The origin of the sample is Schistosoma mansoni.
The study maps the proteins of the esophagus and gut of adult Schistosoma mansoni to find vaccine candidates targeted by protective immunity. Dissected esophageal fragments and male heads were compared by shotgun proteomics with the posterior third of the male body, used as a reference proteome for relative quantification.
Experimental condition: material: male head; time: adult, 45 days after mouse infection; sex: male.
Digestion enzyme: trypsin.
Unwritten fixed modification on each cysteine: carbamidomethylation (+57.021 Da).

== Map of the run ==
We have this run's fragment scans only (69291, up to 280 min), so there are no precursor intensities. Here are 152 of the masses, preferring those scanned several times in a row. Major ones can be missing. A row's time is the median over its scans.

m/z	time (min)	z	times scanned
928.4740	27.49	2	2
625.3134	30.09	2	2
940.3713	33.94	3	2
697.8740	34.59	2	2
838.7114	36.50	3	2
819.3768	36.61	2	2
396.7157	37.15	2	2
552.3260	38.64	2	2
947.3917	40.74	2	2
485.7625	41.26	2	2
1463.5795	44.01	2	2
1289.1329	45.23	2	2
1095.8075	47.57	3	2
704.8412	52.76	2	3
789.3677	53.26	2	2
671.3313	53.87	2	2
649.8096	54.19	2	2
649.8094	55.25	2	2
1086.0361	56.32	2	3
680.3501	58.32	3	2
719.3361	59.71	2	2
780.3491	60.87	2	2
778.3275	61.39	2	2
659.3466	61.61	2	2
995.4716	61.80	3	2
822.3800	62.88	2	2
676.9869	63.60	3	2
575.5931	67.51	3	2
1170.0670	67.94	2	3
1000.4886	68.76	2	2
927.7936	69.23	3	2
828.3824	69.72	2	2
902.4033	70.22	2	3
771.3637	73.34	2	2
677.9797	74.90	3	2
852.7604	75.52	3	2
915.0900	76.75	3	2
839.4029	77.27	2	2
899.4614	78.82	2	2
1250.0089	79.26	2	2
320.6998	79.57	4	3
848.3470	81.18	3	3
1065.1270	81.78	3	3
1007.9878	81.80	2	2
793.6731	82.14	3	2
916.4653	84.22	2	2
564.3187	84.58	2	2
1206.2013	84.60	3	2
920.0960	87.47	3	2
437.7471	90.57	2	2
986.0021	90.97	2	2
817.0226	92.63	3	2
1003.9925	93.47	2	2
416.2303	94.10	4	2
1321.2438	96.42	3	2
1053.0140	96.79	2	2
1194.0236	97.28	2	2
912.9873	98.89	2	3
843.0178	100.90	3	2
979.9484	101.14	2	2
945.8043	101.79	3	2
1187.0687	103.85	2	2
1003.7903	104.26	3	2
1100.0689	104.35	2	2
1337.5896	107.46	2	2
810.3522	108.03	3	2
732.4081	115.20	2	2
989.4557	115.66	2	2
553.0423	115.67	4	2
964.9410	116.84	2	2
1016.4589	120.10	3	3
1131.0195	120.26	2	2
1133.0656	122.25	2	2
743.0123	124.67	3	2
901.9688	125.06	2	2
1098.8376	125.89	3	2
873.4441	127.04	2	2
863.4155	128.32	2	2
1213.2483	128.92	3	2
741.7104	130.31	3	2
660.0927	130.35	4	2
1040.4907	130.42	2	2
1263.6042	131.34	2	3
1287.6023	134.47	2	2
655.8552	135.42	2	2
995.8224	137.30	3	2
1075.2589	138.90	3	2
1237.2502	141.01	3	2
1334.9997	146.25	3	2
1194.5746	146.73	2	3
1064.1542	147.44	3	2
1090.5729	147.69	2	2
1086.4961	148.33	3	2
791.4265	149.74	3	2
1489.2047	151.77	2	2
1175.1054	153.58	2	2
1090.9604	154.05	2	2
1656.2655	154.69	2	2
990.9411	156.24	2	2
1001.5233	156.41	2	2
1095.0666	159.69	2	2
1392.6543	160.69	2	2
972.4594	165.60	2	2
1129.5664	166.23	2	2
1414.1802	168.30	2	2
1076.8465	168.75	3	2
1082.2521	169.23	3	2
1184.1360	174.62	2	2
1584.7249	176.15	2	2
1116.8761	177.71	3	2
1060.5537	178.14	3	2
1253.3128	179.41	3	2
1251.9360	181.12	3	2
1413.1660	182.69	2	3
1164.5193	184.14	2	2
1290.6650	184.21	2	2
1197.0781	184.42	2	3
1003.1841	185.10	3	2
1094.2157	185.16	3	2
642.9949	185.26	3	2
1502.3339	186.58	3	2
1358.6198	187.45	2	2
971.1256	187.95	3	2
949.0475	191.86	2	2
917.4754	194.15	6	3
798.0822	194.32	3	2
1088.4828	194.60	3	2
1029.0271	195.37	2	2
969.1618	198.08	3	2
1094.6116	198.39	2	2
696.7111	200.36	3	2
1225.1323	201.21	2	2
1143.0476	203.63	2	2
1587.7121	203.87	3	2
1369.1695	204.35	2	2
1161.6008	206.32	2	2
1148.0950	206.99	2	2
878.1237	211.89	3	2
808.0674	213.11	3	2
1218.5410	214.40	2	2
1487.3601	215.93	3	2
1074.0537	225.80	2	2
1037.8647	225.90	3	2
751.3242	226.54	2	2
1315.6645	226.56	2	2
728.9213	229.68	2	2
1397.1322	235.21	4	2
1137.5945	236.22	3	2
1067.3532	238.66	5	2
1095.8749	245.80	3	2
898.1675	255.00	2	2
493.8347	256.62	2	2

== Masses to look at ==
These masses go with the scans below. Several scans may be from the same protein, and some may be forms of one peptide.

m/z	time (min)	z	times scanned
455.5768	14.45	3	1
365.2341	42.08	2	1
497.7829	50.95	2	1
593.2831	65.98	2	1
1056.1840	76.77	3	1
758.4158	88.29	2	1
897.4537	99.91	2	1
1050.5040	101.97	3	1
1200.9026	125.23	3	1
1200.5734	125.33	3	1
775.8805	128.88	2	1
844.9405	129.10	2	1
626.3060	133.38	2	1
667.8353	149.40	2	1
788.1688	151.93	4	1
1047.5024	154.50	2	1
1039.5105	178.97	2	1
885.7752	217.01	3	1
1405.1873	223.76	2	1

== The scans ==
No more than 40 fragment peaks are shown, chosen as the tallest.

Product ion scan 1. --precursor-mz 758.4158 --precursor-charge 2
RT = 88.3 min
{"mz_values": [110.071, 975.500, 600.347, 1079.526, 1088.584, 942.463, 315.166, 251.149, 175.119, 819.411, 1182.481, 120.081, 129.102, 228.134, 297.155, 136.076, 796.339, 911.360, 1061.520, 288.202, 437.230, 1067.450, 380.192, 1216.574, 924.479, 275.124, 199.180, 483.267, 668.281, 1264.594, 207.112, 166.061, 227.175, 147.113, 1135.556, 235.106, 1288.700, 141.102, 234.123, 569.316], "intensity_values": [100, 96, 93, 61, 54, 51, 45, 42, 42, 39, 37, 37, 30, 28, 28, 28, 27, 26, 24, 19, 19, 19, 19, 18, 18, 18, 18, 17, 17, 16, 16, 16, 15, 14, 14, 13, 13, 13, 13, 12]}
Peaks accounted for:
y1: 175.12
y5: 569.32
y7: 819.41
y9: 975.50
y10: 1088.58
y12: 1288.70
b2: 228.13
b3: 315.17
b3-H2O: 297.16
imm H: 110.07
imm Y: 136.08
What it could be: {"INSLLGVSYHVTGR": "very strong"}
From: a variant or close relative of Subfamily A1A unassigned peptidase (A01 family) (A0A3Q0KM05)
Probably mixed in: LHEFCLDPSLQR/2 at m/z 757.88, with b2 251.15, b3 380.19, y5 600.35, y9 1135.56, y10 1264.59

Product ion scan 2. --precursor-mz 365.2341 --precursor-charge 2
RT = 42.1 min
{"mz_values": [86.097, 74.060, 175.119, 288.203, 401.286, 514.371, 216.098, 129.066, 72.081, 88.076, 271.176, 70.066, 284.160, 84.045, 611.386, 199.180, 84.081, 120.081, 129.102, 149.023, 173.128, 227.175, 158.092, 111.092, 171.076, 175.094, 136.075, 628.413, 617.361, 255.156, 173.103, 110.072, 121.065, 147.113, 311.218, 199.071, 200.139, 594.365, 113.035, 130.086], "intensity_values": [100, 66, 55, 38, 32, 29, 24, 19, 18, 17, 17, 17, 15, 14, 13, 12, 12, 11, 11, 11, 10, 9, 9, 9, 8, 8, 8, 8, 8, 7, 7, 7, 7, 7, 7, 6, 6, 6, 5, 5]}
Peaks accounted for:
y1: 175.12
y2: 288.20
y3: 401.29
b2: 129.07
y1-NH3: 158.09
y2-NH3: 271.18
imm L/I: 86.10
What it could be: {"AGISLIR": "weak"}

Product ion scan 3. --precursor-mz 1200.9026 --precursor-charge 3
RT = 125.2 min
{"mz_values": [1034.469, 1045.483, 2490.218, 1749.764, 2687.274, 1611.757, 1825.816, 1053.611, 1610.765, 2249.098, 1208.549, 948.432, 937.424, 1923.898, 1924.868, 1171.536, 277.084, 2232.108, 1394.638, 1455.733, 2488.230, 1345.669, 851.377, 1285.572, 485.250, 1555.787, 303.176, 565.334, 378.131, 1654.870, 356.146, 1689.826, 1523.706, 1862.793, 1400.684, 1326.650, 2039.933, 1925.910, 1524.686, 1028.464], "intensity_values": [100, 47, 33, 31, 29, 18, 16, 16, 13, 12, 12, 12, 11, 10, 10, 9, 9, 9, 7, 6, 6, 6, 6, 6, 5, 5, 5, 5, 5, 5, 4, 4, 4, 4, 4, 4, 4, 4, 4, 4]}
Peaks accounted for:
y2: 303.18
y7: 937.42
y8: 1034.47
y9: 1171.54
y10: 1285.57
y13: 1610.77
y15: 1825.82
y16: 1924.87
y24: 2687.27
b2: 277.08
b3: 378.13
y27-NH3²⁺: 1523.71
internal PGSPII: 565.33
y13+i: 1611.76
What it could be: {"M(ox)ETTGTFQPTPGSPIIVNTPVENHPPMNYEQR as its M+2 isotope": "moderate", "M(ox)ETTGTFQ(deam)PTPGSPIIVNTPVENHPPMNYEQR as its M+1 isotope": "very weak"}
The extra dalton could be deamidation or an isotope peak.
From: OCIA domain-containing protein (G4VJT4)

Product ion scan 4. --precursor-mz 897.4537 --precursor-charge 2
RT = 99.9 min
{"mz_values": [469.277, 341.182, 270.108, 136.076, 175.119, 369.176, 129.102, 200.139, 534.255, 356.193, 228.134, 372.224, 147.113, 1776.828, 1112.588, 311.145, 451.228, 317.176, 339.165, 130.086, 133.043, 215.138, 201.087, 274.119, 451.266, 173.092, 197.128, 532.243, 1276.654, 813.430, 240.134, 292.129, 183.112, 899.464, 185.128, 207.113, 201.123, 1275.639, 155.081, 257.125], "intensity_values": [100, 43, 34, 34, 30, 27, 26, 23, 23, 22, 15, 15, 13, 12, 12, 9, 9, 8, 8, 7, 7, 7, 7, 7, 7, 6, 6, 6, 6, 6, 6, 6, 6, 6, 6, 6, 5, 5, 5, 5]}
Peaks accounted for:
y1: 147.11
y3: 372.22
y4: 469.28
y11: 1112.59
b2: 228.13
b3: 356.19
y1-H2O: 129.10
y1-NH3: 130.09
y4-H2O: 451.27
b3-NH3: 339.17
a2: 200.14
internal IS-H2O: 183.11
internal IS: 201.12
internal QY: 292.13
imm Y: 136.08
What it could be: {"NLQYYGEISVGTPPQK": "strong"}
From: Subfamily A1A unassigned peptidase (A01 family) (A0A3Q0KM05)

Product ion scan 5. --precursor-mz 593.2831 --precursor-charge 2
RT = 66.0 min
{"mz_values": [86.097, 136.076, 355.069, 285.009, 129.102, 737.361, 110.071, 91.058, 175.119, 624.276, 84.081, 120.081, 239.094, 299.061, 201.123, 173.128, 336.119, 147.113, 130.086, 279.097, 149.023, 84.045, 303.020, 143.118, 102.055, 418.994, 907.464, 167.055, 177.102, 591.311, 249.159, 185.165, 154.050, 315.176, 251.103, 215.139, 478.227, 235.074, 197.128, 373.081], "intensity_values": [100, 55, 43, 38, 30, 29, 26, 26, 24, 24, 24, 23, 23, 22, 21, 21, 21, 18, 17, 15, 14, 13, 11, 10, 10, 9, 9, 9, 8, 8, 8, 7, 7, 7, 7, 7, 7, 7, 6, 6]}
Peaks accounted for:
y1: 175.12
y6: 624.28
y7: 737.36
y9: 907.46
b2: 279.10
b3: 336.12
a2: 251.10
imm L/I: 86.10
imm Y: 136.08
What it could be: {"YDGIIGMSSSR": "very strong"}
From: Subfamily A1A unassigned peptidase (A01 family) (A0A3Q0KM05)

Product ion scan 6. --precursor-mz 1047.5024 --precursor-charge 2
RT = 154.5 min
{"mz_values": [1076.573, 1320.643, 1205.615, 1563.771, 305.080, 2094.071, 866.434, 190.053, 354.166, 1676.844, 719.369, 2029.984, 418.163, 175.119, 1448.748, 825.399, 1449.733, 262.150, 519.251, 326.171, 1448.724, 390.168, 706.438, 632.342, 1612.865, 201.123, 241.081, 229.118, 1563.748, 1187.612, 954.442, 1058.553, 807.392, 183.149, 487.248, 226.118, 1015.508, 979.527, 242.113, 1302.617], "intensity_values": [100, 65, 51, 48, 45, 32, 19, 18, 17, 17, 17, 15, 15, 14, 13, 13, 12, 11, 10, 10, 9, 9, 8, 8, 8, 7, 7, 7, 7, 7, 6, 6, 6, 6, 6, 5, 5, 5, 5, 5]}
Peaks accounted for:
y1: 175.12
y2: 262.15
y4: 519.25
y5: 632.34
y6: 719.37
y7: 866.43
y8: 979.53
y9: 1076.57
y10: 1205.62
y11: 1320.64
y12: 1448.75
y13: 1563.77
y14: 1676.84
b1: 190.05
b2: 305.08
b3: 418.16
y9-H2O: 1058.55
y10-H2O: 1187.61
y11-H2O: 1302.62
b2-CH4SO: 241.08
b3-CH4SO: 354.17
b7-CH4SO: 825.40
b8-CH4SO: 954.44
a3: 390.17
precursor-CH4SO²⁺: 1015.51
internal SI: 201.12
internal DL: 229.12
What it could be: {"(ac)-M(ox)DLLDKDEPIFSIQESR": "very strong"}
From: Uncharacterized protein (A0A5K4F6N7)

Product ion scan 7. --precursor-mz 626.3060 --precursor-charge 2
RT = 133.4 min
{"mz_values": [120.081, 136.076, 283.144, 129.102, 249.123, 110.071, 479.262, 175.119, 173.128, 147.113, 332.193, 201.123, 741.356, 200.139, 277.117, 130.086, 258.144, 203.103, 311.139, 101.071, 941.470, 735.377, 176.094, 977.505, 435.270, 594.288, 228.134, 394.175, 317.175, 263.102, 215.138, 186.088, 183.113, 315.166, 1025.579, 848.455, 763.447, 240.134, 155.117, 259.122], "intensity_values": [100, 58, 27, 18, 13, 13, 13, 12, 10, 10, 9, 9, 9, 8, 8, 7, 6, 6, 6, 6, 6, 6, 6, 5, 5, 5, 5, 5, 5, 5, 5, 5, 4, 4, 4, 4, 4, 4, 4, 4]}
Peaks accounted for:
y1: 147.11
y3: 332.19
y4: 479.26
y5: 594.29
y6: 741.36
y8: 941.47
b2: 311.14
y1-H2O: 129.10
y1-NH3: 130.09
y2-NH3: 258.14
y3-NH3: 315.17
b3-H2O: 394.18
a2: 283.14
internal TV-CO: 173.13
internal TV-H2O: 183.11
internal GQ: 186.09
internal TV: 201.12
internal FD: 263.10
imm Q: 101.07
imm F: 120.08
imm Y: 136.08
What it could be: {"FYTVFDFGQK": "very strong"}
From: Subfamily A1A unassigned peptidase (A01 family) (A0A3Q0KM05)

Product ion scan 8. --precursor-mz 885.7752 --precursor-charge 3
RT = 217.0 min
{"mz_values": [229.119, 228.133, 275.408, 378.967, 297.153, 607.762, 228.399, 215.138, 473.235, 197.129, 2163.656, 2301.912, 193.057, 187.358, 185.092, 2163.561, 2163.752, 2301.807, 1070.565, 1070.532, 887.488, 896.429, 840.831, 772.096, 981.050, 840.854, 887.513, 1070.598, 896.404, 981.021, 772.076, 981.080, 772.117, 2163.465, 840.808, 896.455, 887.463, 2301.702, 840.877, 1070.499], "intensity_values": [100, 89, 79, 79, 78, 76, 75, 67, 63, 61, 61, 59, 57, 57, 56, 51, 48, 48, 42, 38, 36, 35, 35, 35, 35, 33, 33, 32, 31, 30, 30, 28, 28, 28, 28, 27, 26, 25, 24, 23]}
Peaks accounted for: none
What it could be: unknown

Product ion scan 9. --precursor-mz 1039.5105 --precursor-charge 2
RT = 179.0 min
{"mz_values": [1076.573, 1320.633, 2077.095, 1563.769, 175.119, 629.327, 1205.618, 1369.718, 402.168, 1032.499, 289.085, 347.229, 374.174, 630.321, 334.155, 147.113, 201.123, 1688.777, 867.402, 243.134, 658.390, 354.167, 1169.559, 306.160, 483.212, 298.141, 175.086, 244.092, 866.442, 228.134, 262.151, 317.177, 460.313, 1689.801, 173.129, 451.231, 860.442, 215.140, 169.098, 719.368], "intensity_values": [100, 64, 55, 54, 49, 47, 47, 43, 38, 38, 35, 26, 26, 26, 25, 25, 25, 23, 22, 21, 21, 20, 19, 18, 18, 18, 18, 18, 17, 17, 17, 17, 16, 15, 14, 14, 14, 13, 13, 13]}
Compared with scan 6, this peptide measures about 15.98 Da lighter. The peaks in common include scan 6's y1, y2, y6, y7, y9, y10, y11 and y13.
Peaks accounted for:
y1: 175.12
y2: 262.15
y6: 719.37
y7: 866.44
y9: 1076.57
y10: 1205.62
y11: 1320.63
y13: 1563.77
b2: 289.09
b3: 402.17
a3: 374.17
internal SI-CO: 173.13
internal SI: 201.12
What it could be: {"(ac)-MDLLDKDEPIFSIQESR": "very strong"}
From: Uncharacterized protein (A0A5K4F6N7)

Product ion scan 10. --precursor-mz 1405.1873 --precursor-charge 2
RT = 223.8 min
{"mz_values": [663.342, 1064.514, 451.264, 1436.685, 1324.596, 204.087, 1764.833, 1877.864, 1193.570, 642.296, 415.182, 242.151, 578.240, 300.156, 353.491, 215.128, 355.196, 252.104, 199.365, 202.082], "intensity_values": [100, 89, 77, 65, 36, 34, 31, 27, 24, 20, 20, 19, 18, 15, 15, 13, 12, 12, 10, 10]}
Peaks accounted for:
y3: 451.26
y5: 663.34
y8: 1064.51
y12: 1436.69
y15: 1764.83
b3: 300.16
b4: 415.18
b5: 578.24
internal LQ: 242.15
What it could be: {"DAIDYLQLIDNVLGSDWTNPDYLR": "strong"}
From: deoxyribose-phosphate aldolase (A0A3Q0KNP1)

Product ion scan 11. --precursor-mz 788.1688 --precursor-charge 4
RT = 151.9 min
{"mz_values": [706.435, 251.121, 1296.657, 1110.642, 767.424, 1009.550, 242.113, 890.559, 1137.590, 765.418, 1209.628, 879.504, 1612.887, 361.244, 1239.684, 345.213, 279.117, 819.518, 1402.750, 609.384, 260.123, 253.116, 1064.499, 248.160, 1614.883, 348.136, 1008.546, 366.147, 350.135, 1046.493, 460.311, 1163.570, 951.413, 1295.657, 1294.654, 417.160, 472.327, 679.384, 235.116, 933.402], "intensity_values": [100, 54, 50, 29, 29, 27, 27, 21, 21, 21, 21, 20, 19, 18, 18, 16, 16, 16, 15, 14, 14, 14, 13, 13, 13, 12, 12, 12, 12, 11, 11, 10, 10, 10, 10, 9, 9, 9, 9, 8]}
Peaks accounted for: none
What it could be: unidentified

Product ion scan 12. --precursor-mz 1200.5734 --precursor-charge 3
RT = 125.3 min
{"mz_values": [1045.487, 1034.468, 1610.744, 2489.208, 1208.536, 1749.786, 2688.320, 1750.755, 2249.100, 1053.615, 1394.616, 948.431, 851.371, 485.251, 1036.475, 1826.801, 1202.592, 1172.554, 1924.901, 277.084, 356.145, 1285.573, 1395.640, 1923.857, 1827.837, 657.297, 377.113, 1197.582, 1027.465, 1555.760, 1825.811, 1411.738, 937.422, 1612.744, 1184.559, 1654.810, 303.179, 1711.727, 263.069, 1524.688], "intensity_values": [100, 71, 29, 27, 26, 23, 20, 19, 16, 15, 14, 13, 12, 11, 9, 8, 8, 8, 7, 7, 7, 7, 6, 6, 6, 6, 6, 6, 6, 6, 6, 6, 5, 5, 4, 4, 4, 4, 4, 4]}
Peaks accounted for:
y2: 303.18
y7: 937.42
y8: 1034.47
y10: 1285.57
y13: 1610.74
y15: 1825.81
y16: 1924.90
y22: 2489.21
b2: 277.08
y15+i: 1826.80
What it could be: {"M(ox)ETTGTFQPTPGSPIIVNTPVENHPPMNYEQR as its M+1 isotope": "moderate", "M(ox)ETTGTFQPTPGSPIIVN(deam)TPVENHPPMNYEQR": "very weak"}
The extra dalton could be deamidation or an isotope peak.
From: OCIA domain-containing protein (G4VJT4)

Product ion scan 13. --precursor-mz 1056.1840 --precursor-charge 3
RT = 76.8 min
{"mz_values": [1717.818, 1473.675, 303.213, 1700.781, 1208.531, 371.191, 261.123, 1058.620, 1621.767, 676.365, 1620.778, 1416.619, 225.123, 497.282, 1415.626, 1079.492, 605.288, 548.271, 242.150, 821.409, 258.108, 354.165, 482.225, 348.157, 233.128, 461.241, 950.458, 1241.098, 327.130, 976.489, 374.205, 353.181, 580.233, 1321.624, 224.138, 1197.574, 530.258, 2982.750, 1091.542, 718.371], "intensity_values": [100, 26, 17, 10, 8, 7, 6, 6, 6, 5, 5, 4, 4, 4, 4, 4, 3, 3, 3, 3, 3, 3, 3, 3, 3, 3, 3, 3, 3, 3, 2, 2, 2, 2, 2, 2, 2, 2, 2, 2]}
Peaks accounted for:
y2: 303.21
y7: 821.41
y8: 950.46
y9: 1079.49
y10: 1208.53
y14: 1620.78
y15: 1717.82
b2: 242.15
b3: 371.19
b12: 1321.62
y15-NH3: 1700.78
b2-H2O: 224.14
b2-NH3: 225.12
b3-H2O: 353.18
b3-NH3: 354.17
b4-NH3: 482.23
internal PY-CO: 233.13
internal EQ: 258.11
internal PY: 261.12
internal SPY: 348.16
internal PYL: 374.21
internal SPYL: 461.24
internal PYLSS: 548.27
internal PYLSSK: 676.37
What it could be: {"QLEQSTSPYLSSKPPTTIEEENTTSDKR": "strong"}
From: OCIA domain-containing protein (G4VJT4)

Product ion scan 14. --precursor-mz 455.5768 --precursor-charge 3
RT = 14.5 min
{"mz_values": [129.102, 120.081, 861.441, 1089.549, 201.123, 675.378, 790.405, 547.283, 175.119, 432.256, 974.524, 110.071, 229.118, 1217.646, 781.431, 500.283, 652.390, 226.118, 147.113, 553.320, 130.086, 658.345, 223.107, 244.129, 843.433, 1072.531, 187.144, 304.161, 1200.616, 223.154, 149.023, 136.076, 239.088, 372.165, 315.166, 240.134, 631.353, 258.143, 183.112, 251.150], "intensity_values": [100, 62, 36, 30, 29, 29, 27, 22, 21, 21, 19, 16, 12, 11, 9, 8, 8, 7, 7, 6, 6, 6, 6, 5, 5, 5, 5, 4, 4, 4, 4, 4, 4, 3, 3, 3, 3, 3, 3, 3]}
Peaks accounted for: none
What it could be: unidentified

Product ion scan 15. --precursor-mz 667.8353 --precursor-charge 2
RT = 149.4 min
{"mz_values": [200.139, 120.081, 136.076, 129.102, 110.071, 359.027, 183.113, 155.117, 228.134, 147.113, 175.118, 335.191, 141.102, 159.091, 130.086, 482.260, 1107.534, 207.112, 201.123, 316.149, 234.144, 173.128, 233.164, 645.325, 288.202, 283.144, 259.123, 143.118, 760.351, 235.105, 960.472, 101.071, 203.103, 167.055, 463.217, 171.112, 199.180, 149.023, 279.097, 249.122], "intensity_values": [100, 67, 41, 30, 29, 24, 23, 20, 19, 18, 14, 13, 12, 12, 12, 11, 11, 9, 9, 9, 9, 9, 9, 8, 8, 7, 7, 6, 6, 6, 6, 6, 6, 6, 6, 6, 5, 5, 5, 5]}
Peaks accounted for:
y1: 147.11
y2: 234.14
y3: 335.19
y4: 482.26
y5: 645.33
y6: 760.35
y8: 960.47
y9: 1107.53
b2: 228.13
y1-H2O: 129.10
y1-NH3: 130.09
a2: 200.14
internal SL-CO: 173.13
internal SL-H2O: 183.11
internal SL: 201.12
internal FS-CO: 207.11
internal FS: 235.11
internal FT: 249.12
internal DY: 279.10
internal SLD: 316.15
internal FSLD: 463.22
imm F: 120.08
imm Y: 136.08
What it could be: {"NIFSLDYFTSK": "very strong"}
From: Subfamily A1A unassigned peptidase (A01 family) (A0A3Q0KM05)

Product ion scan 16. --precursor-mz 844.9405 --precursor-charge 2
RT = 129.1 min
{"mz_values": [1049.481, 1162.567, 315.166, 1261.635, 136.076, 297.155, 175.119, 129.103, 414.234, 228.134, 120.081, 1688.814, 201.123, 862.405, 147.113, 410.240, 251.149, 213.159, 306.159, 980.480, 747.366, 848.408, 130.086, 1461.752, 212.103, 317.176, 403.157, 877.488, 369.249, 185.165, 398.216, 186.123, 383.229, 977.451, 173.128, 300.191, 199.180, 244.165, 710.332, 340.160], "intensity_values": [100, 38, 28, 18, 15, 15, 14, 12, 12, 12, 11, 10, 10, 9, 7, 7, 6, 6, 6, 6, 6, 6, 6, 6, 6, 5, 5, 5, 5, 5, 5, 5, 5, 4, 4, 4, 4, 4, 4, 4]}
Peaks accounted for:
y1: 175.12
y2: 306.16
y6: 710.33
y9: 1049.48
y10: 1162.57
y11: 1261.64
y13: 1461.75
b2: 228.13
b3: 315.17
b3-H2O: 297.16
b4-H2O: 410.24
internal SL-CO: 173.13
internal LV-CO: 185.17
internal SL: 201.12
internal PN: 212.10
internal LV: 213.16
internal SLV: 300.19
internal PNQ: 340.16
internal NSLV: 414.23
imm F: 120.08
What it could be: {"INSLVIPNQAFGEMR": "very strong"}
From: Subfamily A1A unassigned peptidase (A01 family) (A0A3Q0KM05)

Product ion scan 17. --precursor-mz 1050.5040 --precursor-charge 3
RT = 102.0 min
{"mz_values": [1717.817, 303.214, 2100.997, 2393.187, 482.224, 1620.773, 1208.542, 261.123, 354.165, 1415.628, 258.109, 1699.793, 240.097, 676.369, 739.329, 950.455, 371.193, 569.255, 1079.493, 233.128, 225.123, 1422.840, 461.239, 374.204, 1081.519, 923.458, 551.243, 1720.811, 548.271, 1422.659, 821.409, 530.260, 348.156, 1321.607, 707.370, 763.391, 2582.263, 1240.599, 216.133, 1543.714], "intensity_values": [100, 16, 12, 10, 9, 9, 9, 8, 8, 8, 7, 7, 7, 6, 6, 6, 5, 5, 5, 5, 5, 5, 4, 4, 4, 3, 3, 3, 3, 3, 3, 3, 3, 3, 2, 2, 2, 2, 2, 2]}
Compared with scan 13, the neutral mass is about 17.04 Da lighter. The peaks in common include scan 13's y2, y7, y8, y9, y10, y14 and y15.
Peaks accounted for:
y2: 303.21
y6: 707.37
y7: 821.41
y8: 950.46
y9: 1079.49
y10: 1208.54
y11: 1321.61
y12: 1422.66
y14: 1620.77
y15: 1717.82
y16²⁺: 923.46
y21: 2393.19
y22²⁺: 1240.60
b2: 225.12
b3: 354.17
b4: 482.22
b5: 569.26
y15-H2O: 1699.79
b5-H2O: 551.24
b7-H2O: 739.33
b26-NH3²⁺: 1415.63
internal SK: 216.13
internal PY-CO: 233.13
internal EQ-H2O: 240.10
internal EQ: 258.11
internal PY: 261.12
internal SPY: 348.16
internal LEQ: 371.19
internal PYL: 374.20
internal SPYL: 461.24
internal PYLSS: 548.27
internal PYLSSK: 676.37
What it could be: {"(pyro)-QLEQSTSPYLSSKPPTTIEEENTTSDKR": "very strong"}
From: OCIA domain-containing protein (G4VJT4)

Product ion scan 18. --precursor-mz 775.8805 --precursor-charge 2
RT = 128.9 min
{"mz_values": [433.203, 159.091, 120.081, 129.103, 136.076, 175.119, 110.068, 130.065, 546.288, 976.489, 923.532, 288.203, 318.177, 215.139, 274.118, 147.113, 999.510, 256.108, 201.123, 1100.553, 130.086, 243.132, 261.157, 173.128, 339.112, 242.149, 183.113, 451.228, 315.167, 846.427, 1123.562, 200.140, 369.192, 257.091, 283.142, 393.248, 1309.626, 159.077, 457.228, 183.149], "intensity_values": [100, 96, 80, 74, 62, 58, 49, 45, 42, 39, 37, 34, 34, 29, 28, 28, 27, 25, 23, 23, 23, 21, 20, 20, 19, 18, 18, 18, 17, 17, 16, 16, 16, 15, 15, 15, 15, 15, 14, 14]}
Peaks accounted for:
y1: 175.12
y2: 288.20
y8: 976.49
y9: 1123.56
b2: 243.13
a2: 215.14
imm F: 120.08
What it could be: {"IENAFSMNLQDLR": "strong"}
From: deoxyribose-phosphate aldolase (A0A3Q0KNP1)

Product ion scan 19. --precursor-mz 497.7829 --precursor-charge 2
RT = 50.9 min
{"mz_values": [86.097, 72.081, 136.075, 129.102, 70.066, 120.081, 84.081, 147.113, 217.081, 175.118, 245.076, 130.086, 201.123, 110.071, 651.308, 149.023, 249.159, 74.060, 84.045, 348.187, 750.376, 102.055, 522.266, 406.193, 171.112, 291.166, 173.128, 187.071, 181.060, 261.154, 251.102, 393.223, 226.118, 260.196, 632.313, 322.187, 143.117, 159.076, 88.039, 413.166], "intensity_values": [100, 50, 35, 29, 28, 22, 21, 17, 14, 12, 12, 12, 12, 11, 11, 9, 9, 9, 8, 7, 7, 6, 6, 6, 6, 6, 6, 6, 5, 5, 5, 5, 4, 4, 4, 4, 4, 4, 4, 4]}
Peaks accounted for:
y1: 147.11
y2: 261.15
y3: 348.19
b2: 171.11
y1-H2O: 129.10
y1-NH3: 130.09
a2: 143.12
imm V: 72.08
imm T: 74.06
imm K-NH3: 84.08
imm L/I: 86.10
imm Y: 136.08
What it could be: {"IGLTYVSNK": "very strong"}
From: Subfamily A1A unassigned peptidase (A01 family) (A0A3Q0KM05)
Probably mixed in: DEVEEAFR/2 at m/z 497.73, with y1 175.12, b2 245.08, y2 322.19, y3 393.22, y4 522.27, y5 651.31, y6 750.38

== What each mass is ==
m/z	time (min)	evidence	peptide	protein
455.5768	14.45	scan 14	unlabelled	-
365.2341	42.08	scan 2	AGISLIR (uncertain)	-
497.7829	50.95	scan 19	IGLTYVSNK	Subfamily A1A unassigned peptidase (A01 family) (A0A3Q0KM05)
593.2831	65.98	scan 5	YDGIIGMSSSR	Subfamily A1A unassigned peptidase (A01 family) (A0A3Q0KM05)
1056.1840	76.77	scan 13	QLEQSTSPYLSSKPPTTIEEENTTSDKR	OCIA domain-containing protein (G4VJT4)
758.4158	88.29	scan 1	INSLLGVSYHVTGR	a variant or close relative of Subfamily A1A unassigned peptidase (A01 family) (A0A3Q0KM05)
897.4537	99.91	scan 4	NLQYYGEISVGTPPQK	Subfamily A1A unassigned peptidase (A01 family) (A0A3Q0KM05)
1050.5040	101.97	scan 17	(pyro)-QLEQSTSPYLSSKPPTTIEEENTTSDKR	OCIA domain-containing protein (G4VJT4)
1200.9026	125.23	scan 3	M(ox)ETTGTFQPTPGSPIIVNTPVENHPPMNYEQR as its M+2 isotope (uncertain)	OCIA domain-containing protein (G4VJT4)
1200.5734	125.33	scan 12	M(ox)ETTGTFQPTPGSPIIVNTPVENHPPMNYEQR as its M+1 isotope (uncertain)	OCIA domain-containing protein (G4VJT4)
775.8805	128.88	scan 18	IENAFSMNLQDLR	deoxyribose-phosphate aldolase (A0A3Q0KNP1)
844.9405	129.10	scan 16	INSLVIPNQAFGEMR	Subfamily A1A unassigned peptidase (A01 family) (A0A3Q0KM05)
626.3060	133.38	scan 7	FYTVFDFGQK	Subfamily A1A unassigned peptidase (A01 family) (A0A3Q0KM05)
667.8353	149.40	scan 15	NIFSLDYFTSK	Subfamily A1A unassigned peptidase (A01 family) (A0A3Q0KM05)
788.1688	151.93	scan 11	unlabelled	-
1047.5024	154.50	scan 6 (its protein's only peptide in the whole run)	(ac)-M(ox)DLLDKDEPIFSIQESR	Uncharacterized protein (A0A5K4F6N7) (rests on one peptide)
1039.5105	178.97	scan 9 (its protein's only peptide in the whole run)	(ac)-MDLLDKDEPIFSIQESR	Uncharacterized protein (A0A5K4F6N7) (rests on one peptide)
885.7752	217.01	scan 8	unlabelled	-
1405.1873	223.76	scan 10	DAIDYLQLIDNVLGSDWTNPDYLR	deoxyribose-phosphate aldolase (A0A3Q0KNP1)

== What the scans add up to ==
- Scans 1, 4, 5, 7, 15, 16 and 19: 7 peptides of Subfamily A1A unassigned peptidase (A01 family) (A0A3Q0KM05) or of its close relatives.
- Scans 3, 12, 13 and 17: 2 peptides of OCIA domain-containing protein (G4VJT4). These scans cover residues 99-130 and 137-164 of its 192 residues.
- Scans 10 and 18: 2 peptides of deoxyribose-phosphate aldolase (A0A3Q0KNP1). These scans cover residues 85-97 and 268-291 of its 323 residues.